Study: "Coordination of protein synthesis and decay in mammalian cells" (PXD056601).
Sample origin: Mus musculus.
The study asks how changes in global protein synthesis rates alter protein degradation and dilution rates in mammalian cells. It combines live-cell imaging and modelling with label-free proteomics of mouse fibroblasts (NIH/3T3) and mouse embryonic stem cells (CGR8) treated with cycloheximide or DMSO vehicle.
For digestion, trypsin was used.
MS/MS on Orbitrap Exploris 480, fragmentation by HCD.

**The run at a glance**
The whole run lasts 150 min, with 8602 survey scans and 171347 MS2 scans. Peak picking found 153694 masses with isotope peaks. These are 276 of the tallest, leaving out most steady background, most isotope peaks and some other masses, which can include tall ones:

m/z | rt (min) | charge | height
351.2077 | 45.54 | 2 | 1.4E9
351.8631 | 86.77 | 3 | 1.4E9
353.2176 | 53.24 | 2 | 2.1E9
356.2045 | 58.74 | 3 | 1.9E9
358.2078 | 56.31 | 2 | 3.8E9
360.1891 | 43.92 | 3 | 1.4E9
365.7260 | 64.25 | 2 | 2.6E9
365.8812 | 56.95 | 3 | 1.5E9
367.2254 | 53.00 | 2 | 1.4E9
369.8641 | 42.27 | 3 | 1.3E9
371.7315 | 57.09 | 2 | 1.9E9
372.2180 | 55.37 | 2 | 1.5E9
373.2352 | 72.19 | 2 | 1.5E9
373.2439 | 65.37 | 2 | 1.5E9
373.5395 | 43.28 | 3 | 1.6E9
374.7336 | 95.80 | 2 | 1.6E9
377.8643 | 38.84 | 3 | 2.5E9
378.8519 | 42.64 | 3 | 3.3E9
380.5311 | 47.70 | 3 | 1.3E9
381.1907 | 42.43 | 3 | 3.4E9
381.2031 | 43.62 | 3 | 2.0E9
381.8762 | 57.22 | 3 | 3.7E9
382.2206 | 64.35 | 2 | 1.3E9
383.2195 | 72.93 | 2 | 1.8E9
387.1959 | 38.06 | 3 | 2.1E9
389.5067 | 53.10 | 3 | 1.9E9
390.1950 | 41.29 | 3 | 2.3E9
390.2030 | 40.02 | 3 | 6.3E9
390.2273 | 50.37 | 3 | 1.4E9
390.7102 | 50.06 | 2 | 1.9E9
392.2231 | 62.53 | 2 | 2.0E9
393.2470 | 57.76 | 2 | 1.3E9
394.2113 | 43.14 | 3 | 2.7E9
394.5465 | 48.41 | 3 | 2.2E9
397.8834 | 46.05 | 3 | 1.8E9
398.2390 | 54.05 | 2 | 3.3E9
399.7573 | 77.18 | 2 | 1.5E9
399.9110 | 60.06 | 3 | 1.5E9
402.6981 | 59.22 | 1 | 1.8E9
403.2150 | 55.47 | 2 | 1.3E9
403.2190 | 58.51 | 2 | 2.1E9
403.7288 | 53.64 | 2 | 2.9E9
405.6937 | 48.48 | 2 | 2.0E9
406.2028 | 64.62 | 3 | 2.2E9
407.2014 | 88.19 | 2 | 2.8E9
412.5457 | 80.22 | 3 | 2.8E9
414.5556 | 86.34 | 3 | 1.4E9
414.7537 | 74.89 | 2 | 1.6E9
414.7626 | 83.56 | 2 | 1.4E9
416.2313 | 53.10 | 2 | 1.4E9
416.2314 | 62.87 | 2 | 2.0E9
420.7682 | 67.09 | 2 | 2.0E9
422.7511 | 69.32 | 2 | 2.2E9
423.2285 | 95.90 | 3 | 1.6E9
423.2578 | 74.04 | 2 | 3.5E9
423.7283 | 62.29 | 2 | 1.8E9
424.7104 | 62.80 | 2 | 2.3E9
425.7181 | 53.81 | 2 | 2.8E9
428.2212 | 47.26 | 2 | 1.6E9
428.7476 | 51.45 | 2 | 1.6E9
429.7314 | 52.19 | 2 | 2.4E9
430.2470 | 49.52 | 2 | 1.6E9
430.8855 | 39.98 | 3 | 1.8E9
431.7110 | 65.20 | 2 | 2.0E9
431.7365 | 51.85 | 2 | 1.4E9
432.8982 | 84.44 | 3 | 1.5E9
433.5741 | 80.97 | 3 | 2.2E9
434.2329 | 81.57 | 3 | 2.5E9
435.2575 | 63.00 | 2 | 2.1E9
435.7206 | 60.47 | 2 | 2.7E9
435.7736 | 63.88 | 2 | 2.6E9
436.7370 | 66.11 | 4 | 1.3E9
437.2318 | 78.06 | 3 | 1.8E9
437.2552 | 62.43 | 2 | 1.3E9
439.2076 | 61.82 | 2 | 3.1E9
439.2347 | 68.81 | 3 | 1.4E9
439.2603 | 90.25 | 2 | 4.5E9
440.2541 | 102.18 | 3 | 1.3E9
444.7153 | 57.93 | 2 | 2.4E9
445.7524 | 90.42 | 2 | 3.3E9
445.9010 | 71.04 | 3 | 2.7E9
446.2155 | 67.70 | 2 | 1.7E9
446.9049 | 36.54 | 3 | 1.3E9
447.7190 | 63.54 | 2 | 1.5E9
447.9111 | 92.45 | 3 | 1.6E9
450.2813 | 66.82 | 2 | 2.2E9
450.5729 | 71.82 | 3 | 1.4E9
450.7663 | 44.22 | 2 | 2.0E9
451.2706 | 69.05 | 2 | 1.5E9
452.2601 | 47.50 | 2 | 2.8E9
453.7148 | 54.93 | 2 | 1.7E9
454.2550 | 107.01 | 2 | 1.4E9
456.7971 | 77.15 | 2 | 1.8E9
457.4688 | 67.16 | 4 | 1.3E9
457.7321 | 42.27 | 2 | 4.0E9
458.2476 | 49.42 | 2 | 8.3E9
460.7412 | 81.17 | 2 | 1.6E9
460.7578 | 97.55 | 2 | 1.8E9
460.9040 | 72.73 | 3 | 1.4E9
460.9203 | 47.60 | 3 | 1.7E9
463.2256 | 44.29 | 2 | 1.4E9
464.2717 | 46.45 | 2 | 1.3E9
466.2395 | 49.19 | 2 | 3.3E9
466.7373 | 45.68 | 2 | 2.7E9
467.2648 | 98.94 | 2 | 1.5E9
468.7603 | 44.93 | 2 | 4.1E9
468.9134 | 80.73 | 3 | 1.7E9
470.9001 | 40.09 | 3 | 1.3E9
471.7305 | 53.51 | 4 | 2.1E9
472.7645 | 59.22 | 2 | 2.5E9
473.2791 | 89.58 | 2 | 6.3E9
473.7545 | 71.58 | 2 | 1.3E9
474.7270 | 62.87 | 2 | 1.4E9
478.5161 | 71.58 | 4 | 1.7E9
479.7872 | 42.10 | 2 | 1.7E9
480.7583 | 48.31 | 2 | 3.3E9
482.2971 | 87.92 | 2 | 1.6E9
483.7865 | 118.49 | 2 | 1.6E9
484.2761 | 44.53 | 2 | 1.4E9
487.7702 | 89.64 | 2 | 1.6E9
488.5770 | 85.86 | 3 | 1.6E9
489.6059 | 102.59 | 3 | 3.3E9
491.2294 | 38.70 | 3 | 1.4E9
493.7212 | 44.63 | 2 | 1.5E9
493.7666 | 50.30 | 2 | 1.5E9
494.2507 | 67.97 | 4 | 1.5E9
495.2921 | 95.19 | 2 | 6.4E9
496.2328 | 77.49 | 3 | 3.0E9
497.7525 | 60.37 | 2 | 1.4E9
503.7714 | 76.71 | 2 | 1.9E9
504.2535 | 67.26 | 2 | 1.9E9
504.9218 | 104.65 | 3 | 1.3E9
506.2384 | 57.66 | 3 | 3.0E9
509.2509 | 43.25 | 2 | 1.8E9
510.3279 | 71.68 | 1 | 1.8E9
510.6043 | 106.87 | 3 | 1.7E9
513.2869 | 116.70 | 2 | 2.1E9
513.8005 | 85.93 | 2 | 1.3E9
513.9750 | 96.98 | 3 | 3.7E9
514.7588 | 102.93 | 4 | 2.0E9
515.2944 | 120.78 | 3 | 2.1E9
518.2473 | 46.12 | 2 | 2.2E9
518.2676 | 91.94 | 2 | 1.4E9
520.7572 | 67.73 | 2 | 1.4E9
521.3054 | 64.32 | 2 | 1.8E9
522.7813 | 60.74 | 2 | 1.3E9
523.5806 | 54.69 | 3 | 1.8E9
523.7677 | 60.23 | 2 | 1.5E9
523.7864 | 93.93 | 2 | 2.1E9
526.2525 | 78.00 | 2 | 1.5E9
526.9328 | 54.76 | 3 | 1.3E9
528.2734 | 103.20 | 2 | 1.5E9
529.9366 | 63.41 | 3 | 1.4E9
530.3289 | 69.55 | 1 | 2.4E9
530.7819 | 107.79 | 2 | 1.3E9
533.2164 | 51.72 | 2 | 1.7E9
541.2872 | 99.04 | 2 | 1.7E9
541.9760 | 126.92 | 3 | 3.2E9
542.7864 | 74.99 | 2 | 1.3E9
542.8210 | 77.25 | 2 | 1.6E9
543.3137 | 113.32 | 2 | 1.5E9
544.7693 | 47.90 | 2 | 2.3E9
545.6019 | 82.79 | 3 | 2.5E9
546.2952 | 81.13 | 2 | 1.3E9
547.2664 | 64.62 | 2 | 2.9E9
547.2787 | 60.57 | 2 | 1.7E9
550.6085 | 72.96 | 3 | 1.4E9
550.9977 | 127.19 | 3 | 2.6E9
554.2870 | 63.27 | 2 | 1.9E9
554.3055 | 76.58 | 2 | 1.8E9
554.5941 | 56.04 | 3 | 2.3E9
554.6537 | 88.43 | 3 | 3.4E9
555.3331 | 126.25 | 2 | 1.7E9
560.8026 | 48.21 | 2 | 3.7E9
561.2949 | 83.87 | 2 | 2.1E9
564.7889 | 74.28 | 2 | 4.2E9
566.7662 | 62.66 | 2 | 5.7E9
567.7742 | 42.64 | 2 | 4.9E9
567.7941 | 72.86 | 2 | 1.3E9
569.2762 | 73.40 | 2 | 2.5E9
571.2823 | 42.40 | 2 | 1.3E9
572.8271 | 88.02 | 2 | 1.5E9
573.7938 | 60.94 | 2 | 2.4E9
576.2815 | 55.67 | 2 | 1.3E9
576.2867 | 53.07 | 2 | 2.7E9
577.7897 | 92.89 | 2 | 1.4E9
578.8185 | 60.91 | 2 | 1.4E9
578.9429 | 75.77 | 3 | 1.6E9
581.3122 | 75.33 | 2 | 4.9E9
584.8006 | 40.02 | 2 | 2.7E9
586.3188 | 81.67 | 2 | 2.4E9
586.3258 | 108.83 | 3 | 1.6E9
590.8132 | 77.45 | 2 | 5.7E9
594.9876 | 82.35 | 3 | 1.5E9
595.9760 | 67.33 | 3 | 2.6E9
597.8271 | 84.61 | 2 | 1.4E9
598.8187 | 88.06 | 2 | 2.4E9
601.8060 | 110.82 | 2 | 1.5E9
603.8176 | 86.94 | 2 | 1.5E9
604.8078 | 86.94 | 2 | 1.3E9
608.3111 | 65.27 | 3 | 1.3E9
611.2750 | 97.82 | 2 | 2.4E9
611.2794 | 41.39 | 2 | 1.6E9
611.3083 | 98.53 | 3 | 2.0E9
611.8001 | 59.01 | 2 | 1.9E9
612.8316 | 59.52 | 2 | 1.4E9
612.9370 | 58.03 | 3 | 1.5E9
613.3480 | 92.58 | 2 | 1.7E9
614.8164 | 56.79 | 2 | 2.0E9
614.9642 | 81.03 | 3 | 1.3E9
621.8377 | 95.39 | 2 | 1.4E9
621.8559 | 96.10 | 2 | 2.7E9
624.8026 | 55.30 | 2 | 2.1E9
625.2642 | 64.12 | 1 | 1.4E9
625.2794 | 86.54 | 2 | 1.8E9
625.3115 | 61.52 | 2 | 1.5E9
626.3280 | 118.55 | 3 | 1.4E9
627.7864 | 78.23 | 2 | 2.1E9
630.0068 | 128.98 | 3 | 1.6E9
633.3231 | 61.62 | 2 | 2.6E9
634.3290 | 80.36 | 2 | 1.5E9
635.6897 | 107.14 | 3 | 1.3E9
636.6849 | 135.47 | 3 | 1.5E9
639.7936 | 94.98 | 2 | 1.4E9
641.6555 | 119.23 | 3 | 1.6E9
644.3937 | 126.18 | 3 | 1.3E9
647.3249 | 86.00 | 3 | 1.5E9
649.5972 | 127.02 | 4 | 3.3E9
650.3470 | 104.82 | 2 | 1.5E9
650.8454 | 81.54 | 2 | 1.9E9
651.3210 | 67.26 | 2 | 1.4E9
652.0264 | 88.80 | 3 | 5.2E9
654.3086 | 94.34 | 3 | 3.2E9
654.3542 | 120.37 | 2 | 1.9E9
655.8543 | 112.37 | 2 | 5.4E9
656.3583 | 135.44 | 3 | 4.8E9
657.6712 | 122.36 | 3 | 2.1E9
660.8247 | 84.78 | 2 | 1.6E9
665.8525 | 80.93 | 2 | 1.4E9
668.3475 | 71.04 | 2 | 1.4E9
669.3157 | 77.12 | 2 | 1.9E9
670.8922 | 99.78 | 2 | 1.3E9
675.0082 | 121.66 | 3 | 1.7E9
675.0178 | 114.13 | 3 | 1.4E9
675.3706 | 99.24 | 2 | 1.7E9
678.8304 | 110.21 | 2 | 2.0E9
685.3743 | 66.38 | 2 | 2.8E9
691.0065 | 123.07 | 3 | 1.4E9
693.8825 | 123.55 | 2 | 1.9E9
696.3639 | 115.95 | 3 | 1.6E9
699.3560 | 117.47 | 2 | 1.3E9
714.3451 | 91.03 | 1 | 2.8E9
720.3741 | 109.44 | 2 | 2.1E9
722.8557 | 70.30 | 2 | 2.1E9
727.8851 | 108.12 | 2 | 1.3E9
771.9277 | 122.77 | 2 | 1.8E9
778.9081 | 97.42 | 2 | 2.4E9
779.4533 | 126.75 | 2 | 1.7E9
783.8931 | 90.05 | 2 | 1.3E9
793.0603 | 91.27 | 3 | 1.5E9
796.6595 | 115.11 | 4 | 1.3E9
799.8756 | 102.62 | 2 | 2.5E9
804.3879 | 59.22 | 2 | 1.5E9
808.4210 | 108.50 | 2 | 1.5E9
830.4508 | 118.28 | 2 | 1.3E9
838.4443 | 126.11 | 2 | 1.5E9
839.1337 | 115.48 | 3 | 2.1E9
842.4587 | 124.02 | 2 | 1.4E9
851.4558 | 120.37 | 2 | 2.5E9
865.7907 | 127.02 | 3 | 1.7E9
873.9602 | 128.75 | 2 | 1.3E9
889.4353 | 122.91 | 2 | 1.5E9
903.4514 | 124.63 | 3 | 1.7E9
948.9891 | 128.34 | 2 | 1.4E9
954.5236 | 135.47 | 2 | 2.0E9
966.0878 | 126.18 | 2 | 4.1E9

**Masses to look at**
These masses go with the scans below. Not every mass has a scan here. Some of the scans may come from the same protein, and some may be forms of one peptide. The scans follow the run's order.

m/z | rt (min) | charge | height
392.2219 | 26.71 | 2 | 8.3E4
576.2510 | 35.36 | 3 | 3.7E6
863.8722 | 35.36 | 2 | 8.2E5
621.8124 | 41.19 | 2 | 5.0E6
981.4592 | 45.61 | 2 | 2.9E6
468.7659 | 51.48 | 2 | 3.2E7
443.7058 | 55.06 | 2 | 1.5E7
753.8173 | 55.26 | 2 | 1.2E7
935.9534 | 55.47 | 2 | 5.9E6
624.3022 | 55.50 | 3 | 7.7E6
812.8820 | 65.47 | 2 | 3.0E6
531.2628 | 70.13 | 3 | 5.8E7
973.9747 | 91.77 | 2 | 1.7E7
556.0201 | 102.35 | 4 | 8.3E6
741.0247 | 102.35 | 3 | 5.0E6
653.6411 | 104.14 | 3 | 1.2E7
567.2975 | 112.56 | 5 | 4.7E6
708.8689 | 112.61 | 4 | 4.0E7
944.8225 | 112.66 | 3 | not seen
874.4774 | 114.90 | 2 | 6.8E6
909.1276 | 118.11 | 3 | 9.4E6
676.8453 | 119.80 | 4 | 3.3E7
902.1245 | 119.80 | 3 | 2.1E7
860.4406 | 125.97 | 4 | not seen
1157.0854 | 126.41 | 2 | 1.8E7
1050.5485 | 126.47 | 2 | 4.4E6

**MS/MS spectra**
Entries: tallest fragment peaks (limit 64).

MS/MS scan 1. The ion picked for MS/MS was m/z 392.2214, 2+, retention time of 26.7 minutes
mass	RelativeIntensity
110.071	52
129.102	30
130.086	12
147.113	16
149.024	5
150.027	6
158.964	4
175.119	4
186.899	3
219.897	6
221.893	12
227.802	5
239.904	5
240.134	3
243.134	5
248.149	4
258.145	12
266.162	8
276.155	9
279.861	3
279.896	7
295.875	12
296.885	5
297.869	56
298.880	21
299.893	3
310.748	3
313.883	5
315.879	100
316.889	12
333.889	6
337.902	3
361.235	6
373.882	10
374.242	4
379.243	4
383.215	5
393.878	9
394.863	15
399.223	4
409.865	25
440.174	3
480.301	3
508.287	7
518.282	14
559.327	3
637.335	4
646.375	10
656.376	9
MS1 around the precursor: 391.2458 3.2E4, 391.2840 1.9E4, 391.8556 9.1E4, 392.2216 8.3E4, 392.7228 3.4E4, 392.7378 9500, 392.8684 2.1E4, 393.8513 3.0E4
Assignments: no assignments
What it could be: no peptide assigned

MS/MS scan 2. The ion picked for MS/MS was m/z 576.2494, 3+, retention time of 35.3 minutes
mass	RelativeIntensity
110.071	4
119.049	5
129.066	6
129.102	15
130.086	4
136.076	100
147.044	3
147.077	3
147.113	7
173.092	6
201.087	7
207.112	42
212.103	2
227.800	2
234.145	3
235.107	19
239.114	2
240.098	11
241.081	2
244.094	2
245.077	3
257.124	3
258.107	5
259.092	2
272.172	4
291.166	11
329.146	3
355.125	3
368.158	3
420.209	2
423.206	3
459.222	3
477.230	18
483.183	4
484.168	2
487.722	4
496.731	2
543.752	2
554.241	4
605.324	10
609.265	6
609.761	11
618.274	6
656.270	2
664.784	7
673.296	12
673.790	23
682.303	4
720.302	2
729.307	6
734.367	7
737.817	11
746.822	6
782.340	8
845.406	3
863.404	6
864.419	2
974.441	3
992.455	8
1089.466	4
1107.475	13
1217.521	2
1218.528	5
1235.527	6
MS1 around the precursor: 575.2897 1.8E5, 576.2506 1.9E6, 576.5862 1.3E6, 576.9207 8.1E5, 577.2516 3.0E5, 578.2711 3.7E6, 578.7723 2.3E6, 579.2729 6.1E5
Assignments: [(129.102, "y1-H2O"), (130.086, "y1-NH3"), (136.076, "imm. Y"), (147.113, "y1"), (173.092, "AE-CO internal"), (201.087, "AE internal"), (207.112, "a2"), (234.145, "y2"), (235.107, "b2"), (240.098, "EQ-H2O internal"), (241.081, "EE-H2O internal"), (244.094, "QD internal"), (245.077, "DE internal"), (257.124, "QQ internal"), (258.107, "EQ internal"), (259.092, "EE internal"), (291.166, "y3"), (329.146, "AEQ internal"), (420.209, "y4"), (423.206, "y8-H2O++"), (459.222, "y5-H2O"), (477.230, "y5"), (487.722, "y9-H2O++"), (496.731, "y9++"), (554.241, "y10++"), (605.324, "y6"), (609.265, "y11-H2O++"), (609.761, "y11-NH3++"), (618.274, "y11++"), (673.296, "y12-H2O++"), (673.790, "y12-NH3++"), (682.303, "y12++"), (734.367, "y7"), (737.817, "y13-H2O++"), (746.822, "y13++"), (782.340, "y14++"), (845.406, "y8-H2O"), (863.404, "y8"), (974.441, "y9-H2O"), (992.455, "y9"), (1089.466, "y10-H2O"), (1107.475, "y10"), (1217.521, "y11-H2O"), (1235.527, "y11")]
What it could be: {"YAEQQDEEEKGEGSK": "99%"}

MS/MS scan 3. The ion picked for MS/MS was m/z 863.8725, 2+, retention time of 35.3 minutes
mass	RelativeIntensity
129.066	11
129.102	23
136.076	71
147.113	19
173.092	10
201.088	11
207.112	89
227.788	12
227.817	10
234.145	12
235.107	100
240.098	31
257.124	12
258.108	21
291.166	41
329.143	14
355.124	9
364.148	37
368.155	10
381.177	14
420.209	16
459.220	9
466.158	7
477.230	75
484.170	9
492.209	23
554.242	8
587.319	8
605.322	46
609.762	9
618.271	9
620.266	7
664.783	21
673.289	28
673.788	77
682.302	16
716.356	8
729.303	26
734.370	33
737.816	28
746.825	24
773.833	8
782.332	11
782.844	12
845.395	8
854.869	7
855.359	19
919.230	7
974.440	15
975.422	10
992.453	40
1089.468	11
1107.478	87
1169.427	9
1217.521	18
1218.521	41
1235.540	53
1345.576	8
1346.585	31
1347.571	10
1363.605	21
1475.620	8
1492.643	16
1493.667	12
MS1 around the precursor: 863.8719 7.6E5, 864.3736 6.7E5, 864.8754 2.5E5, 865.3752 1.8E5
Same neutral mass as scan 2, in a different charge state and at about the same time. Recurring here: that scan's y9, y10, y10++, y11, y11++, y12++, y13++ and y14++.
Assignments: [(129.102, "y1-H2O"), (136.076, "imm. Y"), (147.113, "y1"), (173.092, "AE-CO internal"), (201.088, "AE internal"), (207.112, "a2"), (234.145, "y2"), (235.107, "b2"), (240.098, "EQ-H2O internal"), (257.124, "QQ internal"), (258.108, "EQ internal"), (291.166, "y3"), (329.143, "AEQ internal"), (364.148, "b3"), (420.209, "y4"), (459.220, "y5-H2O"), (477.230, "y5"), (492.209, "b4"), (554.242, "y10++"), (587.319, "y6-H2O"), (605.322, "y6"), (609.762, "y11-NH3++"), (618.271, "y11++"), (620.266, "b5"), (673.289, "y12-H2O++"), (673.788, "y12-NH3++"), (682.302, "y12++"), (716.356, "y7-H2O"), (734.370, "y7"), (737.816, "y13-H2O++"), (746.825, "y13++"), (773.833, "y14-NH3++"), (782.332, "y14++"), (845.395, "y8-H2O"), (854.869, "parent-H2O++"), (855.359, "parent-NH3++"), (974.440, "y9-H2O"), (975.422, "y9-NH3"), (992.453, "y9"), (1089.468, "y10-H2O"), (1107.478, "y10"), (1217.521, "y11-H2O"), (1218.521, "y11-NH3"), (1235.540, "y11"), (1345.576, "y12-H2O"), (1346.585, "y12-NH3"), (1363.605, "y12"), (1492.643, "y13")]
What it could be: {"YAEQQDEEEKGEGSK": "99%"}

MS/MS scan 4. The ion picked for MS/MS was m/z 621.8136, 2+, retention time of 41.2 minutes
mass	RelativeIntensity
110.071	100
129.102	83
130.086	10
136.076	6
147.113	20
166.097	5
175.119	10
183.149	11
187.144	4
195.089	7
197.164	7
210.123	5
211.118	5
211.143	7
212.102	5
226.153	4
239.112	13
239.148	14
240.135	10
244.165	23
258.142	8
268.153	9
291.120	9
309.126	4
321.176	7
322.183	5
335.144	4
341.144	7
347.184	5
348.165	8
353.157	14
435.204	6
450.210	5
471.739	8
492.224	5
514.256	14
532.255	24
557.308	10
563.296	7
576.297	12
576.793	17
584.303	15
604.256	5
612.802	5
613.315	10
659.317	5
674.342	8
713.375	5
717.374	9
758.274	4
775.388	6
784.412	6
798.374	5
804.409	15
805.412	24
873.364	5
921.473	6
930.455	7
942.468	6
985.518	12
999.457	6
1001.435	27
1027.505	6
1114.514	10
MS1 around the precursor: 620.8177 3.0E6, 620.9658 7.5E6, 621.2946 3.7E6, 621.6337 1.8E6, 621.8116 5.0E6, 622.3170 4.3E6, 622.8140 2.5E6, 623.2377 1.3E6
Assignments: [(129.102, "y1-H2O"), (130.086, "y1-NH3"), (147.113, "y1"), (226.153, "y2-H2O"), (244.165, "y2"), (584.303, "y5"), (612.802, "parent-H2O++"), (659.317, "b6"), (999.457, "b9"), (1001.435, "y9"), (1114.514, "y10")]
What it could be: {"KIGAC[Carbamidomethyl]EPNEPK": "90%"}

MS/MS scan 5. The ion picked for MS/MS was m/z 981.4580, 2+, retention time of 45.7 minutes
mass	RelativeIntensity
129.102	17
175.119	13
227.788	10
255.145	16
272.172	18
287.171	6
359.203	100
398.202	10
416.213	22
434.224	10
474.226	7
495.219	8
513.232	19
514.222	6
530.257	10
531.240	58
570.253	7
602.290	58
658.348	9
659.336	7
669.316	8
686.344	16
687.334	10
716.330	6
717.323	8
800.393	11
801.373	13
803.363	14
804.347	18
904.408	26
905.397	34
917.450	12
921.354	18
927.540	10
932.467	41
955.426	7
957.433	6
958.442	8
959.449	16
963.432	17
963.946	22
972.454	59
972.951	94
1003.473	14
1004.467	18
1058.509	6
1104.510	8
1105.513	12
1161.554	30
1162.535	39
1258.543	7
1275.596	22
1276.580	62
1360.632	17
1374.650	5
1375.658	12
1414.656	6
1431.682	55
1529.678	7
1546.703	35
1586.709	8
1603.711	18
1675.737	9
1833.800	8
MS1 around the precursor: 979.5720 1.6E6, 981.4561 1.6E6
Assignments: no assignments
What it could be: unidentified

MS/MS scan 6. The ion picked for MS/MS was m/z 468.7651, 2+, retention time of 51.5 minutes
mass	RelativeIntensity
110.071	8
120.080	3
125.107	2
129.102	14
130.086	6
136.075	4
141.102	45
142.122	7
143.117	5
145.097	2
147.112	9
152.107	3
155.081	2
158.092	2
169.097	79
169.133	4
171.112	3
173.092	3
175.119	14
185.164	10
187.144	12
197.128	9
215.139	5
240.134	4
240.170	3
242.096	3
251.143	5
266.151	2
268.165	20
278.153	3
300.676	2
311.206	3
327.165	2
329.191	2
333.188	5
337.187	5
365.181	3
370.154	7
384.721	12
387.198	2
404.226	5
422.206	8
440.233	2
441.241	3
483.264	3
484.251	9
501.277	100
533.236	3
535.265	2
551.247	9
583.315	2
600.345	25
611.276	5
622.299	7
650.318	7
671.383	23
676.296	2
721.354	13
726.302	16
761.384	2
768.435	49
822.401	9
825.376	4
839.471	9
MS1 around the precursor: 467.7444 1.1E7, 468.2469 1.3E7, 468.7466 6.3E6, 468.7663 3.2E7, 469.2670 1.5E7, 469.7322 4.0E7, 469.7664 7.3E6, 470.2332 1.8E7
Assignments: [(141.102, "a2"), (143.117, "AV-CO internal"), (158.092, "y1-NH3"), (169.097, "b2"), (169.133, "VP-CO internal"), (171.112, "AV internal"), (175.119, "y1"), (197.128, "VP internal"), (240.134, "APA internal"), (251.143, "y5++"), (266.151, "b3"), (268.165, "PAV internal"), (300.676, "y6++"), (327.165, "PTGA internal"), (337.187, "b4"), (384.721, "y8++"), (387.198, "y4-NH3"), (404.226, "y4"), (483.264, "y5-H2O"), (484.251, "y5-NH3"), (501.277, "y5"), (583.315, "y6-NH3"), (600.345, "y6"), (671.383, "y7"), (768.435, "y8"), (839.471, "y9")]
What it could be: {"PAPAVPTGAR": "99%"}

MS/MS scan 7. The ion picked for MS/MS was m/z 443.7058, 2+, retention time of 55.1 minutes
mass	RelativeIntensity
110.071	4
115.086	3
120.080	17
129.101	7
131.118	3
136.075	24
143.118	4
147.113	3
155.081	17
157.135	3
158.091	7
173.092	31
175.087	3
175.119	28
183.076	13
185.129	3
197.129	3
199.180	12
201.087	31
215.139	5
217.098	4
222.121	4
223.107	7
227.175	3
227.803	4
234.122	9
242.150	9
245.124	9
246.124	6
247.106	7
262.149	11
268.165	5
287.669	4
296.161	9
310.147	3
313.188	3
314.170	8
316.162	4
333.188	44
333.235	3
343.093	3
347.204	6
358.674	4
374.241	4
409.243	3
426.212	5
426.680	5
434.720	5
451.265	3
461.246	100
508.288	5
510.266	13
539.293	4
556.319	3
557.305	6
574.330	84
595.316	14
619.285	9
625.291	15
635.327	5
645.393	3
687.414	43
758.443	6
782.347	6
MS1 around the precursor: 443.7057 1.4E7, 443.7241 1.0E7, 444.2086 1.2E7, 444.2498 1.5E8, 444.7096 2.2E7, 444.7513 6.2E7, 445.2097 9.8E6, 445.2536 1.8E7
Assignments: [(120.080, "imm. F"), (136.075, "imm. Y"), (158.091, "y1-NH3"), (175.119, "y1"), (234.122, "a2"), (347.204, "y3"), (510.266, "y4"), (625.291, "y5")]
What it could be: {"NFDYTAR": "60%", "something else": "40%"}

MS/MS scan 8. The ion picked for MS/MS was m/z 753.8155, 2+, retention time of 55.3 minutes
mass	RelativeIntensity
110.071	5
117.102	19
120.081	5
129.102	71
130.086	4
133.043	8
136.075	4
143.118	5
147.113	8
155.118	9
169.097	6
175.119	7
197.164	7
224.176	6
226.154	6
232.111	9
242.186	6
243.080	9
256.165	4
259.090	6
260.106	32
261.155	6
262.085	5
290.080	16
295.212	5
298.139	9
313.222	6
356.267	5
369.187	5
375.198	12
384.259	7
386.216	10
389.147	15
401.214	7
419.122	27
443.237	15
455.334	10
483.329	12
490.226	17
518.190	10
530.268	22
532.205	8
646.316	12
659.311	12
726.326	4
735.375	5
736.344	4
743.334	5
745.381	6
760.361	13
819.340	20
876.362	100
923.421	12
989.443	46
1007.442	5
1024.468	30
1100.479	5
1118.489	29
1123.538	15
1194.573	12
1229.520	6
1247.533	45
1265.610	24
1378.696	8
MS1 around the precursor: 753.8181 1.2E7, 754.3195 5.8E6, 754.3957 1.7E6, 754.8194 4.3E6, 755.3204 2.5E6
Assignments: [(133.043, "imm. C(cam)"), (175.119, "y1"), (232.111, "a2"), (259.090, "EE internal"), (260.106, "b2"), (262.085, "C[Carbamidomethyl]E-CO internal"), (290.080, "C[Carbamidomethyl]E internal"), (369.187, "y4-NH3"), (386.216, "y4"), (389.147, "b3"), (419.122, "C[Carbamidomethyl]EE internal"), (443.237, "y5"), (518.190, "b4"), (530.268, "y6"), (532.205, "C[Carbamidomethyl]EEL internal"), (659.311, "y7"), (819.340, "y8"), (876.362, "y9"), (989.443, "y10"), (1100.479, "y11-H2O"), (1118.489, "y11"), (1229.520, "y12-H2O"), (1247.533, "y12")]
What it could be: {"VC[Carbamidomethyl]EELGC[Carbamidomethyl]ESGPGGR": "99%"}
Apparently also in the isolation window: KLAAVTYNGVDNNK/2 at m/z 753.90, with y1 147.113, b2 242.186, y2 261.155, b3 313.222, y3 375.198, b4 384.259, b5 483.329, y4 490.226, y6 646.316, y7 760.361, y8 923.421, y9 1024.468, y10 1123.538, y11 1194.573, y12 1265.610, y13 1378.696

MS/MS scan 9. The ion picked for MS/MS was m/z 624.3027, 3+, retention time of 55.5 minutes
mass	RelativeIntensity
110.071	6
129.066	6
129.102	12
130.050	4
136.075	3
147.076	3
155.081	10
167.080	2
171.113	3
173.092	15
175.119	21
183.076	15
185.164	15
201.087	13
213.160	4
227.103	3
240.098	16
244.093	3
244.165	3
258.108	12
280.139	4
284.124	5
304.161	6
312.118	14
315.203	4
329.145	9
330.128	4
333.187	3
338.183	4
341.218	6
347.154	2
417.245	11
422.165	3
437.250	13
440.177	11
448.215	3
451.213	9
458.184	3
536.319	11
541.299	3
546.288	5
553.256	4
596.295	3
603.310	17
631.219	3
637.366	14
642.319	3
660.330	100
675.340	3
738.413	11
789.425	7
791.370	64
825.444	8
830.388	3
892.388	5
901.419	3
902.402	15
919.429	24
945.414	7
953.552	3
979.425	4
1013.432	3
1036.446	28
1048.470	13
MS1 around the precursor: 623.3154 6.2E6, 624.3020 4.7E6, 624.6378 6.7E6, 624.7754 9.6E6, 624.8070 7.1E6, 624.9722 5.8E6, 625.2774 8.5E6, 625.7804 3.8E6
Assignments: [(136.075, "imm. Y"), (175.119, "y1"), (315.203, "b3"), (338.183, "y2"), (437.250, "y3"), (536.319, "y4"), (541.299, "b5"), (637.366, "y5"), (738.413, "y6"), (825.444, "y7"), (830.388, "b8"), (945.414, "b9")]
What it could be: {"KVSPESSDDTSTTVVYR": "99%"}
Apparently also in the isolation window: EAEQMGGELER/2 at m/z 624.78, with b2 201.087, y2 304.161, b3 330.128, y3 417.245, y4 546.288, y5 603.310, y6 660.330, y7 791.370, y8 919.429, y9 1048.470

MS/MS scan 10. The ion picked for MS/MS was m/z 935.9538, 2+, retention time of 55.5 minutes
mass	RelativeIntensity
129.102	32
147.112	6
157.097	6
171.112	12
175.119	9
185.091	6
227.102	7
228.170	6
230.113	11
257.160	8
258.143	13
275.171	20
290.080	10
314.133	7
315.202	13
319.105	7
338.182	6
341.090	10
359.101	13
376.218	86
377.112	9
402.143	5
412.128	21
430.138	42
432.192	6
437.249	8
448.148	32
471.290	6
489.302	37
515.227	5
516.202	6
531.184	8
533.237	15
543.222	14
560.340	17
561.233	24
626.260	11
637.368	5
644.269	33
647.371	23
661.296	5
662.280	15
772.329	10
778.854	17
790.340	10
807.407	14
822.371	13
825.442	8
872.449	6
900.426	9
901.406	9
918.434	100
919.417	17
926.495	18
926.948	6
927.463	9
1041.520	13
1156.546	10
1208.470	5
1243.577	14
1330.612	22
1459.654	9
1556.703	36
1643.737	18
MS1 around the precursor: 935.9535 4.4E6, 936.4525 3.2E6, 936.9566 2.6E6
Same neutral mass as scan 9, at another charge and at about the same time. Recurring here: that scan's b3, y1, y2, y3, y5 and y7.
Assignments: [(175.119, "y1"), (228.170, "b2"), (314.133, "SPE internal"), (315.202, "b3"), (338.182, "y2"), (437.249, "y3"), (515.227, "b10-NH3++"), (637.368, "y5"), (778.854, "y14++"), (822.371, "y15++"), (825.442, "y7"), (926.495, "y8"), (926.948, "parent-H2O++"), (1041.520, "y9"), (1156.546, "y10"), (1243.577, "y11"), (1330.612, "y12"), (1459.654, "y13"), (1556.703, "y14"), (1643.737, "y15")]
What it could be: {"KVSPESSDDTSTTVVYR": "99%"}

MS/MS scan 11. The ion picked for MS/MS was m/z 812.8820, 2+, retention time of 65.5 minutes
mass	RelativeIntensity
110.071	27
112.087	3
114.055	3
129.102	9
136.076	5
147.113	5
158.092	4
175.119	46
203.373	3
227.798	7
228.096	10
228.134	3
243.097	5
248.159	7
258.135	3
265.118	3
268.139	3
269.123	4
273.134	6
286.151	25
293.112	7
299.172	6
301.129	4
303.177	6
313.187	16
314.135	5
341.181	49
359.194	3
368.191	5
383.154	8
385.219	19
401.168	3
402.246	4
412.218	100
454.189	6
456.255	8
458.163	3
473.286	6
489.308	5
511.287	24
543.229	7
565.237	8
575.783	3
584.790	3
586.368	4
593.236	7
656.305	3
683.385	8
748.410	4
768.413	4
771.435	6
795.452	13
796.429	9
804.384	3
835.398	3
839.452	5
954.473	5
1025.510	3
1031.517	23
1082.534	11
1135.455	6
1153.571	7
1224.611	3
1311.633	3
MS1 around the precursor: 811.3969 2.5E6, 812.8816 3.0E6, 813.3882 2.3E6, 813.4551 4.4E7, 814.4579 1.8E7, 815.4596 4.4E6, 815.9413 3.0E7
Assignments: [(110.071, "imm. H"), (112.087, "imm. R-NH3"), (114.055, "b1"), (158.092, "y1-NH3"), (175.119, "y1"), (243.097, "b2"), (313.187, "AVAA internal"), (314.135, "b3"), (383.154, "b4-H2O"), (401.168, "b4"), (454.189, "b5-H2O"), (768.413, "y8"), (804.384, "parent-NH3++"), (839.452, "y9"), (954.473, "y10"), (1025.510, "y11"), (1082.534, "y12"), (1153.571, "y13"), (1224.611, "y14"), (1311.633, "y15")]
What it could be: {"[Acetyl]-AEASAAGADAGSAVAAHR": "90%"}
Apparently also in the isolation window: YEYHPVC[Carbamidomethyl]ADLQTK/2 at m/z 812.37, with y1 147.113, y2 248.159, b2 293.112, b4 593.236, y7 835.398, y9 1031.517, b9 1135.455

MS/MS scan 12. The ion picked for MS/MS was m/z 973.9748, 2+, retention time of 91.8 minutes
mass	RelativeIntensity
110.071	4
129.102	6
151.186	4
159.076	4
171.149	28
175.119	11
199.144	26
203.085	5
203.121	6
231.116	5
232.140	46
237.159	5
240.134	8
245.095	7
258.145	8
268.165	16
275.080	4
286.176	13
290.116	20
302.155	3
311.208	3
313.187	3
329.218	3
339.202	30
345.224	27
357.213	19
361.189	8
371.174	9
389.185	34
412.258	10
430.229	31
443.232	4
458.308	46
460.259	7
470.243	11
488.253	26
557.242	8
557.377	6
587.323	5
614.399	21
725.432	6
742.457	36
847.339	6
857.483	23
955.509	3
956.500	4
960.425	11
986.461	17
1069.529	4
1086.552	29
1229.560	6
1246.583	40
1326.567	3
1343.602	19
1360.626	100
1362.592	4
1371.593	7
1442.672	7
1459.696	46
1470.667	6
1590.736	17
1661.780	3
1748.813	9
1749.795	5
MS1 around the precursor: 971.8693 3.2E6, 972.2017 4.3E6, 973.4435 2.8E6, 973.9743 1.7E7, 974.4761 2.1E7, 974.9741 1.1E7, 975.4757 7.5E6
Assignments: [(159.076, "SA internal"), (171.149, "a2"), (175.119, "y1"), (199.144, "b2"), (203.085, "AM internal"), (203.121, "MV-CO internal"), (231.116, "MV internal"), (232.140, "y2"), (240.134, "VSA-H2O internal"), (258.145, "VSA internal"), (268.165, "b3-H2O"), (275.080, "NC[Carbamidomethyl] internal"), (286.176, "b3"), (290.116, "SAM internal"), (302.155, "AMV internal"), (329.218, "a4"), (339.202, "b4-H2O"), (345.224, "y3"), (357.213, "b4"), (389.185, "VSAM internal"), (458.308, "y4"), (460.259, "a5"), (470.243, "b5-H2O"), (488.253, "b5"), (557.377, "y5"), (587.323, "b6"), (614.399, "y6"), (725.432, "y7-NH3"), (742.457, "y7"), (857.483, "y8"), (1069.529, "y10-NH3"), (1086.552, "y10"), (1229.560, "y11-NH3"), (1246.583, "y11"), (1343.602, "y12-NH3"), (1360.626, "y12"), (1442.672, "y13-NH3"), (1459.696, "y13"), (1590.736, "y14"), (1661.780, "y15"), (1748.813, "y16")]
What it could be: {"VVSAMVNC[Carbamidomethyl]NDDQGVLLGR": "99%"}

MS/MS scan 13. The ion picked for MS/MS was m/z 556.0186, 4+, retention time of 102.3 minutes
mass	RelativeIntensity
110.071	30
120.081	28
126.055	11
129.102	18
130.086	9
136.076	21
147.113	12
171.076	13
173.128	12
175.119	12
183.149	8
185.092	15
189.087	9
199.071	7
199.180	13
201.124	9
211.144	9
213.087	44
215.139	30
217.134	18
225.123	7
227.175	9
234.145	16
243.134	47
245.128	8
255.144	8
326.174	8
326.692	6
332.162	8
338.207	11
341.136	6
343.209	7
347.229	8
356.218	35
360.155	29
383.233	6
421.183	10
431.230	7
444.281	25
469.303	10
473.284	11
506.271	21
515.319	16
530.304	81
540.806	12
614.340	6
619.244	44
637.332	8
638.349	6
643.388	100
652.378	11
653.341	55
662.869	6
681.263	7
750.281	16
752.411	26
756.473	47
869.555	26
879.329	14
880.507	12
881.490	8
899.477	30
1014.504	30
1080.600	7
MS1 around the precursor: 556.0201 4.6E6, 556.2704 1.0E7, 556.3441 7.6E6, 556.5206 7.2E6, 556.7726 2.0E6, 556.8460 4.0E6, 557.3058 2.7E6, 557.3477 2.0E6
Assignments: [(110.071, "imm. H"), (120.081, "imm. F"), (129.102, "y1-H2O"), (130.086, "y1-NH3"), (147.113, "y1"), (189.087, "a2"), (199.071, "b2-H2O"), (234.145, "y2"), (326.692, "y6++"), (332.162, "PFS internal"), (347.229, "y3"), (383.233, "y7++"), (421.183, "PAHD internal"), (444.281, "y4"), (515.319, "y5"), (540.806, "y10++"), (614.340, "y11++"), (619.244, "b6-H2O"), (652.378, "y6"), (662.869, "y12++"), (681.263, "PAHDME internal"), (750.281, "b7-H2O"), (879.329, "b8-H2O"), (1080.600, "y10")]
What it could be: {"ESPAHDMEPFSIDLHAPLSK": "99%"}
Apparently also in the isolation window: ELLIIGGVAAR/2 at m/z 556.34, with y1 175.119, b2 243.134, b3 356.218, b4 469.303, y5 473.284, y6 530.304, y7 643.388, y8 756.473, y9 869.555

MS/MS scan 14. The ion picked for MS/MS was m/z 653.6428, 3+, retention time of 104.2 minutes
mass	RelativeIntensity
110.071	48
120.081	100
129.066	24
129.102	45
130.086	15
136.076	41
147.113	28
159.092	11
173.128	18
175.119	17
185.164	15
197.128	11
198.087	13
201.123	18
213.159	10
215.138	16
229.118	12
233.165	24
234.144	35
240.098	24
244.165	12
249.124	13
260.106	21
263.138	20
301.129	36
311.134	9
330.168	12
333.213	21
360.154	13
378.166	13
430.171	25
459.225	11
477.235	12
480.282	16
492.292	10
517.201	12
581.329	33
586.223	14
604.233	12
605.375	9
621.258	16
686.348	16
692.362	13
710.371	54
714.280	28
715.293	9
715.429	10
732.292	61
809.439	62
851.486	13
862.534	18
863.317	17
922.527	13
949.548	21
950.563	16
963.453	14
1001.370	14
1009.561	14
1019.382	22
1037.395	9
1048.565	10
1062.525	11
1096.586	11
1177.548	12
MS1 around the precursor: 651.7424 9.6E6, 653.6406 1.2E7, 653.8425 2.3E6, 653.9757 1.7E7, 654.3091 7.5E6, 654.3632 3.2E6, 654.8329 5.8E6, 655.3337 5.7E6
Assignments: [(110.071, "imm. H"), (120.081, "imm. F"), (129.102, "y1-H2O"), (130.086, "y1-NH3"), (136.076, "imm. Y"), (147.113, "y1"), (173.128, "SL-CO internal"), (185.164, "LV-CO internal"), (201.123, "SL internal"), (213.159, "LV internal"), (229.118, "VE internal"), (234.144, "y2"), (249.124, "TF internal"), (260.106, "QM internal"), (301.129, "b2"), (330.168, "VET internal"), (333.213, "y3"), (360.154, "ETF-H2O internal"), (378.166, "ETF internal"), (430.171, "b3"), (477.235, "VETF internal"), (480.282, "y4"), (517.201, "b4"), (581.329, "y5"), (586.223, "b5-H2O"), (604.233, "b5"), (692.362, "y6-H2O"), (710.371, "y6"), (714.280, "b6-H2O"), (732.292, "b6"), (809.439, "y7"), (922.527, "y8"), (1009.561, "y9"), (1019.382, "b9-H2O"), (1037.395, "b9"), (1096.586, "y10")]
What it could be: {"YHESSQMSSLVETFVSK": "99%"}

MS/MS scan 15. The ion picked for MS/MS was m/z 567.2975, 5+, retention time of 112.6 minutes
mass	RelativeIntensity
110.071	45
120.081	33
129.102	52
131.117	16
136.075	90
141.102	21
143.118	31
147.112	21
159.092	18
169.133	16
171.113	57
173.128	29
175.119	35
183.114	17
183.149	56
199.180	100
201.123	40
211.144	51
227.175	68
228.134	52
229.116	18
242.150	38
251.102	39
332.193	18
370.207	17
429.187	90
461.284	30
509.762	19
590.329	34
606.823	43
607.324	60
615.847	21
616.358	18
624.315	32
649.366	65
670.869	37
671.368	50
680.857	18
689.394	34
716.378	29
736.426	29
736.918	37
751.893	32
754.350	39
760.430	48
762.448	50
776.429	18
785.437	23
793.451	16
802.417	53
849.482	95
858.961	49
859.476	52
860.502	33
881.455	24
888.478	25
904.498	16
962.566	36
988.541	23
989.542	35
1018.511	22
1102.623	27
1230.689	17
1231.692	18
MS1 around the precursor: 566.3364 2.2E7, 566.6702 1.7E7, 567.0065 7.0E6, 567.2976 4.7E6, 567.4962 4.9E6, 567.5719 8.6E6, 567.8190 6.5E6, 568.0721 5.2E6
Assignments: [(110.071, "imm. H"), (120.081, "imm. F"), (129.102, "y1-H2O"), (136.075, "imm. Y"), (147.112, "y1"), (159.092, "imm. W"), (429.187, "b4"), (461.284, "y3"), (754.350, "b7"), (776.429, "y6"), (785.437, "y13-NH3++")]
What it could be: {"HSFGPLDYESLQQELALKDTVWKK": "60%", "something else": "40%"}

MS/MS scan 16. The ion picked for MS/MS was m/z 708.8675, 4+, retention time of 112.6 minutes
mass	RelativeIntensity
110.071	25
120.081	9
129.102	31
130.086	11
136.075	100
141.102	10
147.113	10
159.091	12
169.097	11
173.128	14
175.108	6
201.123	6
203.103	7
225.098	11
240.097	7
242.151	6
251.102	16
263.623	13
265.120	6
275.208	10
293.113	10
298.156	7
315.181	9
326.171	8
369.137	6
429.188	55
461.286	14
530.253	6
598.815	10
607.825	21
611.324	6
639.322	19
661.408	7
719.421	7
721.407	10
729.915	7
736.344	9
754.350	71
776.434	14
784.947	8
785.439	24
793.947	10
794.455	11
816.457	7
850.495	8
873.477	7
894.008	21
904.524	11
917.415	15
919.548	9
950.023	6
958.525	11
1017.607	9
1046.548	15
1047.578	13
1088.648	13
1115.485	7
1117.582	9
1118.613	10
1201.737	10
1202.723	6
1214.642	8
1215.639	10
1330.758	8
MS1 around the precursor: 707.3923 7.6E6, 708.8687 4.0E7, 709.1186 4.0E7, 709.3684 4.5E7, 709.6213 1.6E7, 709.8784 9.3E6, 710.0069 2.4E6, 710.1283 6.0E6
Assignments: [(110.071, "imm. H"), (120.081, "imm. F"), (129.102, "y1-H2O"), (130.086, "y1-NH3"), (136.075, "imm. Y"), (147.113, "y1"), (159.091, "imm. W"), (173.128, "SL-CO internal"), (201.123, "SL internal"), (225.098, "b2"), (242.151, "LQ internal"), (263.623, "b5++"), (265.120, "YE-CO internal"), (275.208, "y2"), (293.113, "YE internal"), (315.181, "WK internal"), (326.171, "PLD internal"), (429.188, "b4"), (461.286, "y3"), (639.322, "b6"), (661.408, "y5"), (721.407, "y12-NH3++"), (729.915, "y12++"), (736.344, "b7-H2O"), (754.350, "b7"), (776.434, "y6"), (784.947, "y13-H2O++"), (785.439, "y13-NH3++"), (793.947, "y13++"), (794.455, "y13++ isotope"), (850.495, "y14++"), (894.008, "y15++"), (904.524, "y7"), (917.415, "b8"), (950.023, "y16-NH3++"), (958.525, "y16++"), (1017.607, "y8"), (1088.648, "y9"), (1115.485, "b10-H2O"), (1201.737, "y10")]
What it could be: {"HSFGPLDYESLQQELALKDTVWKK": "99%"}

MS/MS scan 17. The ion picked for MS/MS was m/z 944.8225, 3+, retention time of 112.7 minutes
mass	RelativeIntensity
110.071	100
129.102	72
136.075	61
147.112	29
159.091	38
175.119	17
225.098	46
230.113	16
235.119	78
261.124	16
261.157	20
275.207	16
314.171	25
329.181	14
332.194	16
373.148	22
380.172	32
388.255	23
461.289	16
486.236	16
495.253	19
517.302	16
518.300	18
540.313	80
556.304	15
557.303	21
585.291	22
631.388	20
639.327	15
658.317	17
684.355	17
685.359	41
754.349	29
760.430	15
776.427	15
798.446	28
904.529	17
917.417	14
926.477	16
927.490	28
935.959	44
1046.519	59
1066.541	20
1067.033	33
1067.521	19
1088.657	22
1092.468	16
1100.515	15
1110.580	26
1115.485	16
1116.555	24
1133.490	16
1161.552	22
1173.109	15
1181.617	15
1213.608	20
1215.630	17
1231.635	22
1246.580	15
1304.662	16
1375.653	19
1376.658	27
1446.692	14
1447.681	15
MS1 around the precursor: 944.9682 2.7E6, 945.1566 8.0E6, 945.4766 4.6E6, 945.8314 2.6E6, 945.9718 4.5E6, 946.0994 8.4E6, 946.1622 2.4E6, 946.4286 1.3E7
Same neutral mass as scan 16, at another charge and at about the same time. Recurring here: that scan's b7, b8, y1, y2, y3, y6, y7 and y9.
Assignments: [(110.071, "imm. H"), (129.102, "y1-H2O"), (136.075, "imm. Y"), (147.112, "y1"), (159.091, "imm. W"), (225.098, "b2"), (275.207, "y2"), (314.171, "ELA internal"), (329.181, "SLQ internal"), (461.289, "y3"), (639.327, "b6"), (754.349, "b7"), (776.427, "y6"), (904.529, "y7"), (917.417, "b8"), (1088.657, "y9"), (1115.485, "b10-H2O"), (1133.490, "b10"), (1246.580, "b11"), (1304.662, "y22++")]
What it could be: {"HSFGPLDYESLQQELALKDTVWKK": "99%"}
Apparently also in the isolation window: HPYFYAPELLYYANK/2 at m/z 944.97, with b2 235.119, y2 261.157, y3 332.194, y4 495.253, y5 658.317, y9 1110.580, y10 1181.617

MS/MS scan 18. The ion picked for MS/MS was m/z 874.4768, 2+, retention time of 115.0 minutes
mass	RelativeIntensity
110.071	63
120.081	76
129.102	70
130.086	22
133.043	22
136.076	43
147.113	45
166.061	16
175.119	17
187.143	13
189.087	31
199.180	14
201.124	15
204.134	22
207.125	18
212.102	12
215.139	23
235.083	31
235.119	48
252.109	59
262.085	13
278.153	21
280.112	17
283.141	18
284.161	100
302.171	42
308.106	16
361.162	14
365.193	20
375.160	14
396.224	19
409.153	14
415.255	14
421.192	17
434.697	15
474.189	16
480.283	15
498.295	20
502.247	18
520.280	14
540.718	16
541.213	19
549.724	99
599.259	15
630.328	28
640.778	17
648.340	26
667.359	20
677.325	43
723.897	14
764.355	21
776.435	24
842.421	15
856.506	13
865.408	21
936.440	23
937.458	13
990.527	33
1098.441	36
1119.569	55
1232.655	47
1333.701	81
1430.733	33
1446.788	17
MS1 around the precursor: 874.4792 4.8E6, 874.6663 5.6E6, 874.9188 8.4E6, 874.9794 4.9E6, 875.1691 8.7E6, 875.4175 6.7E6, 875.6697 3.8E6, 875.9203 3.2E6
Assignments: [(129.102, "y1-H2O"), (130.086, "y1-NH3"), (147.113, "y1"), (189.087, "b2"), (278.153, "y2"), (284.161, "b3-H2O"), (302.171, "b3"), (415.255, "b4"), (498.295, "b5-H2O"), (520.280, "y4"), (630.328, "y5-H2O"), (648.340, "y5"), (667.359, "y11++"), (723.897, "y12++"), (776.435, "y6"), (990.527, "y8"), (1119.569, "y9"), (1232.655, "y10"), (1333.701, "y11"), (1446.788, "y12")]
What it could be: {"TSLLTLEDVKQELMK": "99%"}
Apparently also in the isolation window: NHIHSC[Carbamidomethyl]FSDVTC[Carbamidomethyl]FLLPHPGLQVATSPNFDGK/4 at m/z 874.67, with y2 204.134, b2 252.109, b3 365.193, y6 677.325, y7 764.355, y8 865.408, y9 936.440, b9 1098.441, y14 1430.733

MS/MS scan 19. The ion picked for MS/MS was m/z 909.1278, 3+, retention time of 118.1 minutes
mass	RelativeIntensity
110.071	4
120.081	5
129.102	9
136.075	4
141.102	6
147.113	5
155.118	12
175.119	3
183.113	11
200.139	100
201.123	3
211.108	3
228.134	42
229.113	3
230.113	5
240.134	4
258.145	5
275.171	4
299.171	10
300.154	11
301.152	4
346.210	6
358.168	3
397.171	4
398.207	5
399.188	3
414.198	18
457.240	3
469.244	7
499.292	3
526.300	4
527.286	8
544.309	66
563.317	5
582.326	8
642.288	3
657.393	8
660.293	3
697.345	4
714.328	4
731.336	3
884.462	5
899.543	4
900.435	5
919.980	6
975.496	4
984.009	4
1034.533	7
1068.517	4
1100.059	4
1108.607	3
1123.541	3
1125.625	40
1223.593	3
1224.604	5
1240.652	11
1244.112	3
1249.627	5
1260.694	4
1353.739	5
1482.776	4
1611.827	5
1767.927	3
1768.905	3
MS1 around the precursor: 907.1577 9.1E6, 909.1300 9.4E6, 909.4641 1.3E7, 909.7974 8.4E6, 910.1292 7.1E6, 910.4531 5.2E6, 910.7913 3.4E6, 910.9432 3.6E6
Assignments: [(129.102, "y1-H2O"), (147.113, "y1"), (200.139, "a2"), (211.108, "b2-NH3"), (228.134, "b2"), (230.113, "TQ internal"), (258.145, "y2-NH3"), (275.171, "y2"), (299.171, "b3"), (300.154, "IAD internal"), (301.152, "TQA internal"), (346.210, "y3"), (397.171, "b4-NH3"), (398.207, "PTAQ internal"), (414.198, "b4"), (469.244, "PENK internal"), (526.300, "y5-H2O"), (527.286, "b5"), (544.309, "y5"), (563.317, "y10++"), (582.326, "PENKI internal"), (657.393, "y6"), (884.462, "y16++"), (899.543, "y8"), (919.980, "y17++"), (975.496, "y18-NH3++"), (984.009, "y18++"), (1034.533, "y19++"), (1100.059, "y20++"), (1108.607, "y10-NH3"), (1125.625, "y10"), (1240.652, "y11"), (1249.627, "y23++"), (1353.739, "y12"), (1482.776, "y13"), (1611.827, "y14"), (1767.927, "y16")]
What it could be: {"NIADLMTQAGVEELDPENKIPTAQK": "99%"}

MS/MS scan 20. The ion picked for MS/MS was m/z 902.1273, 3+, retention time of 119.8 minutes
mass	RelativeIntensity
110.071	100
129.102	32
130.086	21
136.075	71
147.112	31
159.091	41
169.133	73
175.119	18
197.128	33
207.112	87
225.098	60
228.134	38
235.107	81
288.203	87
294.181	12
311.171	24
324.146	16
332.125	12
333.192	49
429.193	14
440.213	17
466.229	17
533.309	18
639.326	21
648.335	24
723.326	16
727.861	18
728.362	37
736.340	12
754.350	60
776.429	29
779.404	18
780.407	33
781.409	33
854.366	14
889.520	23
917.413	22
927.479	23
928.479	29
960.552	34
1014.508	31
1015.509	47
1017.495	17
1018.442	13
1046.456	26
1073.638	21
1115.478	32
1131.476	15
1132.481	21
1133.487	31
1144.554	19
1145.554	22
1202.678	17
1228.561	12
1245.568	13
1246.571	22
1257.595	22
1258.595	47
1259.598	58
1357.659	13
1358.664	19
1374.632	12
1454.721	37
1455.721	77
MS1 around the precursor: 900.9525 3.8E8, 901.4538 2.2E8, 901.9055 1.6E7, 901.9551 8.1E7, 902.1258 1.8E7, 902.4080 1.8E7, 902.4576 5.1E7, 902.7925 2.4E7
Against scan 16, the neutral mass is about 128.08 Da lighter. The peaks in common include that scan's b2, b4, b6, b7, b8 and y1. Moved by the same mass: scan 16's y7 to 776.429 (y6 here), y8 to 889.520 (y7 here), y9 to 960.552 (y8 here), y10 to 1073.638 (y9 here).
Assignments: [(110.071, "imm. H"), (129.102, "y1-H2O"), (130.086, "y1-NH3"), (136.075, "imm. Y"), (147.112, "y1"), (159.091, "imm. W"), (225.098, "b2"), (333.192, "y2"), (429.193, "b4"), (533.309, "y4"), (639.326, "b6"), (648.335, "y5"), (736.340, "b7-H2O"), (754.350, "b7"), (776.429, "y6"), (889.520, "y7"), (917.413, "b8"), (960.552, "y8"), (1046.456, "b9"), (1073.638, "y9"), (1115.478, "b10-H2O"), (1133.487, "b10"), (1202.678, "y10"), (1228.561, "b11-H2O"), (1246.571, "b11"), (1374.632, "b12")]
What it could be: {"HSFGPLDYESLQQELALKDTVWK": "99%"}
Apparently also in the isolation window: LNMEAINYMAADGDFK/2 at m/z 901.90, with b2 228.134, y2 294.181, y4 466.229, y7 723.326, y8 854.366, y10 1131.476

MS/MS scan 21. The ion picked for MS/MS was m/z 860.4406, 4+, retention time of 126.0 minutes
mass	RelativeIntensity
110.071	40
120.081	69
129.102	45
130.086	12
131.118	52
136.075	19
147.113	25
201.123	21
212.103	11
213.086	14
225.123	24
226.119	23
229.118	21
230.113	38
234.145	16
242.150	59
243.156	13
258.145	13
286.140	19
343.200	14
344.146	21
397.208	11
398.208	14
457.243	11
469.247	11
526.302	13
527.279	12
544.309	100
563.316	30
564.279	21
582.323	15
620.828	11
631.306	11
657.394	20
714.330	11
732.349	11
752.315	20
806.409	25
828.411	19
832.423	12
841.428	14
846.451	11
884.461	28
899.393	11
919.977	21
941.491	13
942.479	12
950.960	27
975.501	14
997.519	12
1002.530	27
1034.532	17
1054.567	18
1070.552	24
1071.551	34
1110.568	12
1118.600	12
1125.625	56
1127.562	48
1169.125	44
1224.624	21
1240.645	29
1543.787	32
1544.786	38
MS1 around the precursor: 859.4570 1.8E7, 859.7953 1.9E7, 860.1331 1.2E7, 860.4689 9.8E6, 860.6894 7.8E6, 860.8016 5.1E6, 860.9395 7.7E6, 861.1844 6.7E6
Relative to scan 19, this peptide measures about 713.37 Da heavier. Recurring here: that scan's y1, y5, y6, y10, y10++, y16++, y17++ and y19++. Shifted by that mass: scan 19's b2 to 941.491 (b8 here), b4 to 1127.562 (b10 here), b5 to 1240.645 (b11 here).
Assignments: [(129.102, "y1-H2O"), (130.086, "y1-NH3"), (147.113, "y1"), (201.123, "a2"), (229.118, "b2"), (258.145, "y2-NH3"), (286.140, "GVE internal"), (344.146, "b3"), (526.302, "y5-H2O"), (527.279, "y5-NH3"), (544.309, "y5"), (563.316, "y10++"), (564.279, "b10++"), (582.323, "PENKI internal"), (620.828, "b11++"), (657.394, "y6"), (806.409, "y14++"), (828.411, "b7"), (884.461, "y16++"), (919.977, "y17++"), (941.491, "b8"), (975.501, "y18-NH3++"), (1034.532, "y19++"), (1125.625, "y10"), (1127.562, "b10"), (1240.645, "b11")]
What it could be: {"IDDLEKNIADLMTQAGVEELDPENKIPTAQK": "90%"}

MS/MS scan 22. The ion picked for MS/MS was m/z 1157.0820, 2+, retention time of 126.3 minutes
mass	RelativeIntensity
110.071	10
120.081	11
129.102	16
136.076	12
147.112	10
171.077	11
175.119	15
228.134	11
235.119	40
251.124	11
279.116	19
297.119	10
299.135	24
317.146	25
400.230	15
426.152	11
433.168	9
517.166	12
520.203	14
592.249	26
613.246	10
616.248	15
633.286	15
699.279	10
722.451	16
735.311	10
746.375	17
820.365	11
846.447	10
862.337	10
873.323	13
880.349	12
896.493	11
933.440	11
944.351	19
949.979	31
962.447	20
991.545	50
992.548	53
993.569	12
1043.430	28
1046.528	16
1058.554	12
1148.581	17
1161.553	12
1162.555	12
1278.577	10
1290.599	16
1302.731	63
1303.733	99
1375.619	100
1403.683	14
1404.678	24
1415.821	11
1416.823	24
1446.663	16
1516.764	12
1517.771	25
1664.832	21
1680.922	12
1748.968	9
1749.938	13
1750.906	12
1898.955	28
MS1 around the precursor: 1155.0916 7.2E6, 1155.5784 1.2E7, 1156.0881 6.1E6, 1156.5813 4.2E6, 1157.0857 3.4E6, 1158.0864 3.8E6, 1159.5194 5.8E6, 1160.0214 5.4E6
Assignments: [(110.071, "imm. H"), (120.081, "imm. F"), (171.077, "b2-H2O"), (175.119, "y1"), (299.135, "b3-H2O"), (317.146, "b3"), (592.249, "y5"), (820.365, "y7"), (933.440, "y8"), (1046.528, "y9"), (1161.553, "y10"), (1162.555, "y10 isotope"), (1290.599, "y11"), (1403.683, "y12"), (1516.764, "y13")]
What it could be: {"STQVPHFLLEDLLLDEC[Carbamidomethyl]GAR": "99%"}

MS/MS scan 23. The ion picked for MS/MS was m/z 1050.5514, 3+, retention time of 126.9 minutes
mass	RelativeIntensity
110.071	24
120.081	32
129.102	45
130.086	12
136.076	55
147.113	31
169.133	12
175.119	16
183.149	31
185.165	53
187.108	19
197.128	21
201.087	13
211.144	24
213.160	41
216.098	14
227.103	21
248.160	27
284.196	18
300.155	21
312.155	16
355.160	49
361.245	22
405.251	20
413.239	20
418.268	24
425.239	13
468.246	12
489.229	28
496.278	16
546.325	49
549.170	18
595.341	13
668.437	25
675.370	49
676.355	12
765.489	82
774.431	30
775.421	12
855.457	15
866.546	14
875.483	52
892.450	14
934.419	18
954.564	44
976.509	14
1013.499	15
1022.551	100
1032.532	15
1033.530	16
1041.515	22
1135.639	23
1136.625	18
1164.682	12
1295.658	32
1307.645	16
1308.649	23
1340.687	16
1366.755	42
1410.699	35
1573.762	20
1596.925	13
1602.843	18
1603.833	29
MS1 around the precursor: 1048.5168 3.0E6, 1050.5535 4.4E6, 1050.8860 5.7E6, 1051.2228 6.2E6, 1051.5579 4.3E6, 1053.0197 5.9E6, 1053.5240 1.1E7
Assignments: [(120.081, "imm. F"), (129.102, "y1-H2O"), (130.086, "y1-NH3"), (136.076, "imm. Y"), (147.113, "y1"), (183.149, "PL-CO internal"), (185.165, "a2"), (187.108, "VS internal"), (201.087, "AE internal"), (211.144, "PL internal"), (213.160, "b2"), (248.160, "y2"), (284.196, "b3"), (300.155, "VAE internal"), (361.245, "y3"), (413.239, "b4"), (418.268, "y4"), (546.325, "y6"), (675.370, "y7"), (774.431, "y8"), (875.483, "y9"), (892.450, "y16++"), (954.564, "b9"), (1022.551, "y10"), (1041.515, "y19-NH3++"), (1135.639, "y11"), (1295.658, "y12"), (1366.755, "b13"), (1410.699, "y13"), (1573.762, "y14")]
What it could be: {"LVAEVSLKNPLSDPLYDC[Carbamidomethyl]IFTVEGAGLTK": "99%"}

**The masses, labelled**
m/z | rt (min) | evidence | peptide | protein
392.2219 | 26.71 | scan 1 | no label | -
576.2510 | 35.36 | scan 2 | YAEQQDEEEKGEGSK | Dhx29
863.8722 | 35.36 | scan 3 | YAEQQDEEEKGEGSK | Dhx29
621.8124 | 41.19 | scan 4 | KIGAC[Carbamidomethyl]EPNEPK | Dhx29
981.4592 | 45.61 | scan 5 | no label | -
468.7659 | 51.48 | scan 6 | PAPAVPTGAR | Dhx29
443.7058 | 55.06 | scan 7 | NFDYTAR (uncertain) | Dhx29, if the peptide is right
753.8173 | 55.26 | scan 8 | VC[Carbamidomethyl]EELGC[Carbamidomethyl]ESGPGGR | Dhx29
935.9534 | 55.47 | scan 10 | KVSPESSDDTSTTVVYR | Gls
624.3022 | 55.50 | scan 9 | KVSPESSDDTSTTVVYR | Gls
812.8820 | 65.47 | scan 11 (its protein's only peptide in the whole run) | [Acetyl]-AEASAAGADAGSAVAAHR | Rnf115 (rests on one peptide)
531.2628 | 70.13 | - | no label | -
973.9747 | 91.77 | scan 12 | VVSAMVNC[Carbamidomethyl]NDDQGVLLGR | Tgm2
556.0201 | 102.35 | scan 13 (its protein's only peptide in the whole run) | ESPAHDMEPFSIDLHAPLSK | Tmem175 (rests on one peptide)
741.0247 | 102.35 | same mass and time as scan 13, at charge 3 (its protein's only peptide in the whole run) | ESPAHDMEPFSIDLHAPLSK | Tmem175 (rests on one peptide)
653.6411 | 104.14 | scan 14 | YHESSQMSSLVETFVSK | Dhx29
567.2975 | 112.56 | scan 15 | HSFGPLDYESLQQELALKDTVWKK (uncertain) | Gls, if the peptide is right
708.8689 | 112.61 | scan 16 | HSFGPLDYESLQQELALKDTVWKK | Gls
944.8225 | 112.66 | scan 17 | HSFGPLDYESLQQELALKDTVWKK | Gls
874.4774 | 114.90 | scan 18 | TSLLTLEDVKQELMK | Dhx29
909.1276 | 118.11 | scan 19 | NIADLMTQAGVEELDPENKIPTAQK | Hsbp1
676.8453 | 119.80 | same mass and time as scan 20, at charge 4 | HSFGPLDYESLQQELALKDTVWK | Gls
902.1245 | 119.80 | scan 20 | HSFGPLDYESLQQELALKDTVWK | Gls
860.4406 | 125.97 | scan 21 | IDDLEKNIADLMTQAGVEELDPENKIPTAQK | Hsbp1
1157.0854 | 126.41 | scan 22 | STQVPHFLLEDLLLDEC[Carbamidomethyl]GAR | Dhx29
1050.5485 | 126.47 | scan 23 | LVAEVSLKNPLSDPLYDC[Carbamidomethyl]IFTVEGAGLTK | Tgm2

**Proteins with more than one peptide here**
- Scans 2, 3, 4, 6, 8, 14, 18 and 22: 7 peptides of ATP-dependent RNA helicase DHX29 (Dhx29, Q6PGC1). These scans cover residues 45-54, 234-248, 601-620, 641-654, 955-971, 1054-1064 and 1168-1182 of its 1365 residues. Scan 7 may belong here too.
- Scans 9, 10, 16, 17 and 20: 3 peptides of Isoform 2 of Glutaminase kidney isoform, mitochondrial (Gls, D3Z7P3-2). These scans cover residues 556-595 of its 603 residues. Scan 15 may belong here too.
- Scans 12 and 23: 2 peptides of Protein-glutamine gamma-glutamyltransferase 2 (Tgm2, P21981). These scans cover residues 223-240 and 602-630 of its 686 residues.
- Scans 19 and 21: 2 peptides of Heat shock factor-binding protein 1 (Hsbp1, Q9CQZ1). These scans cover residues 45-75 of its 76 residues.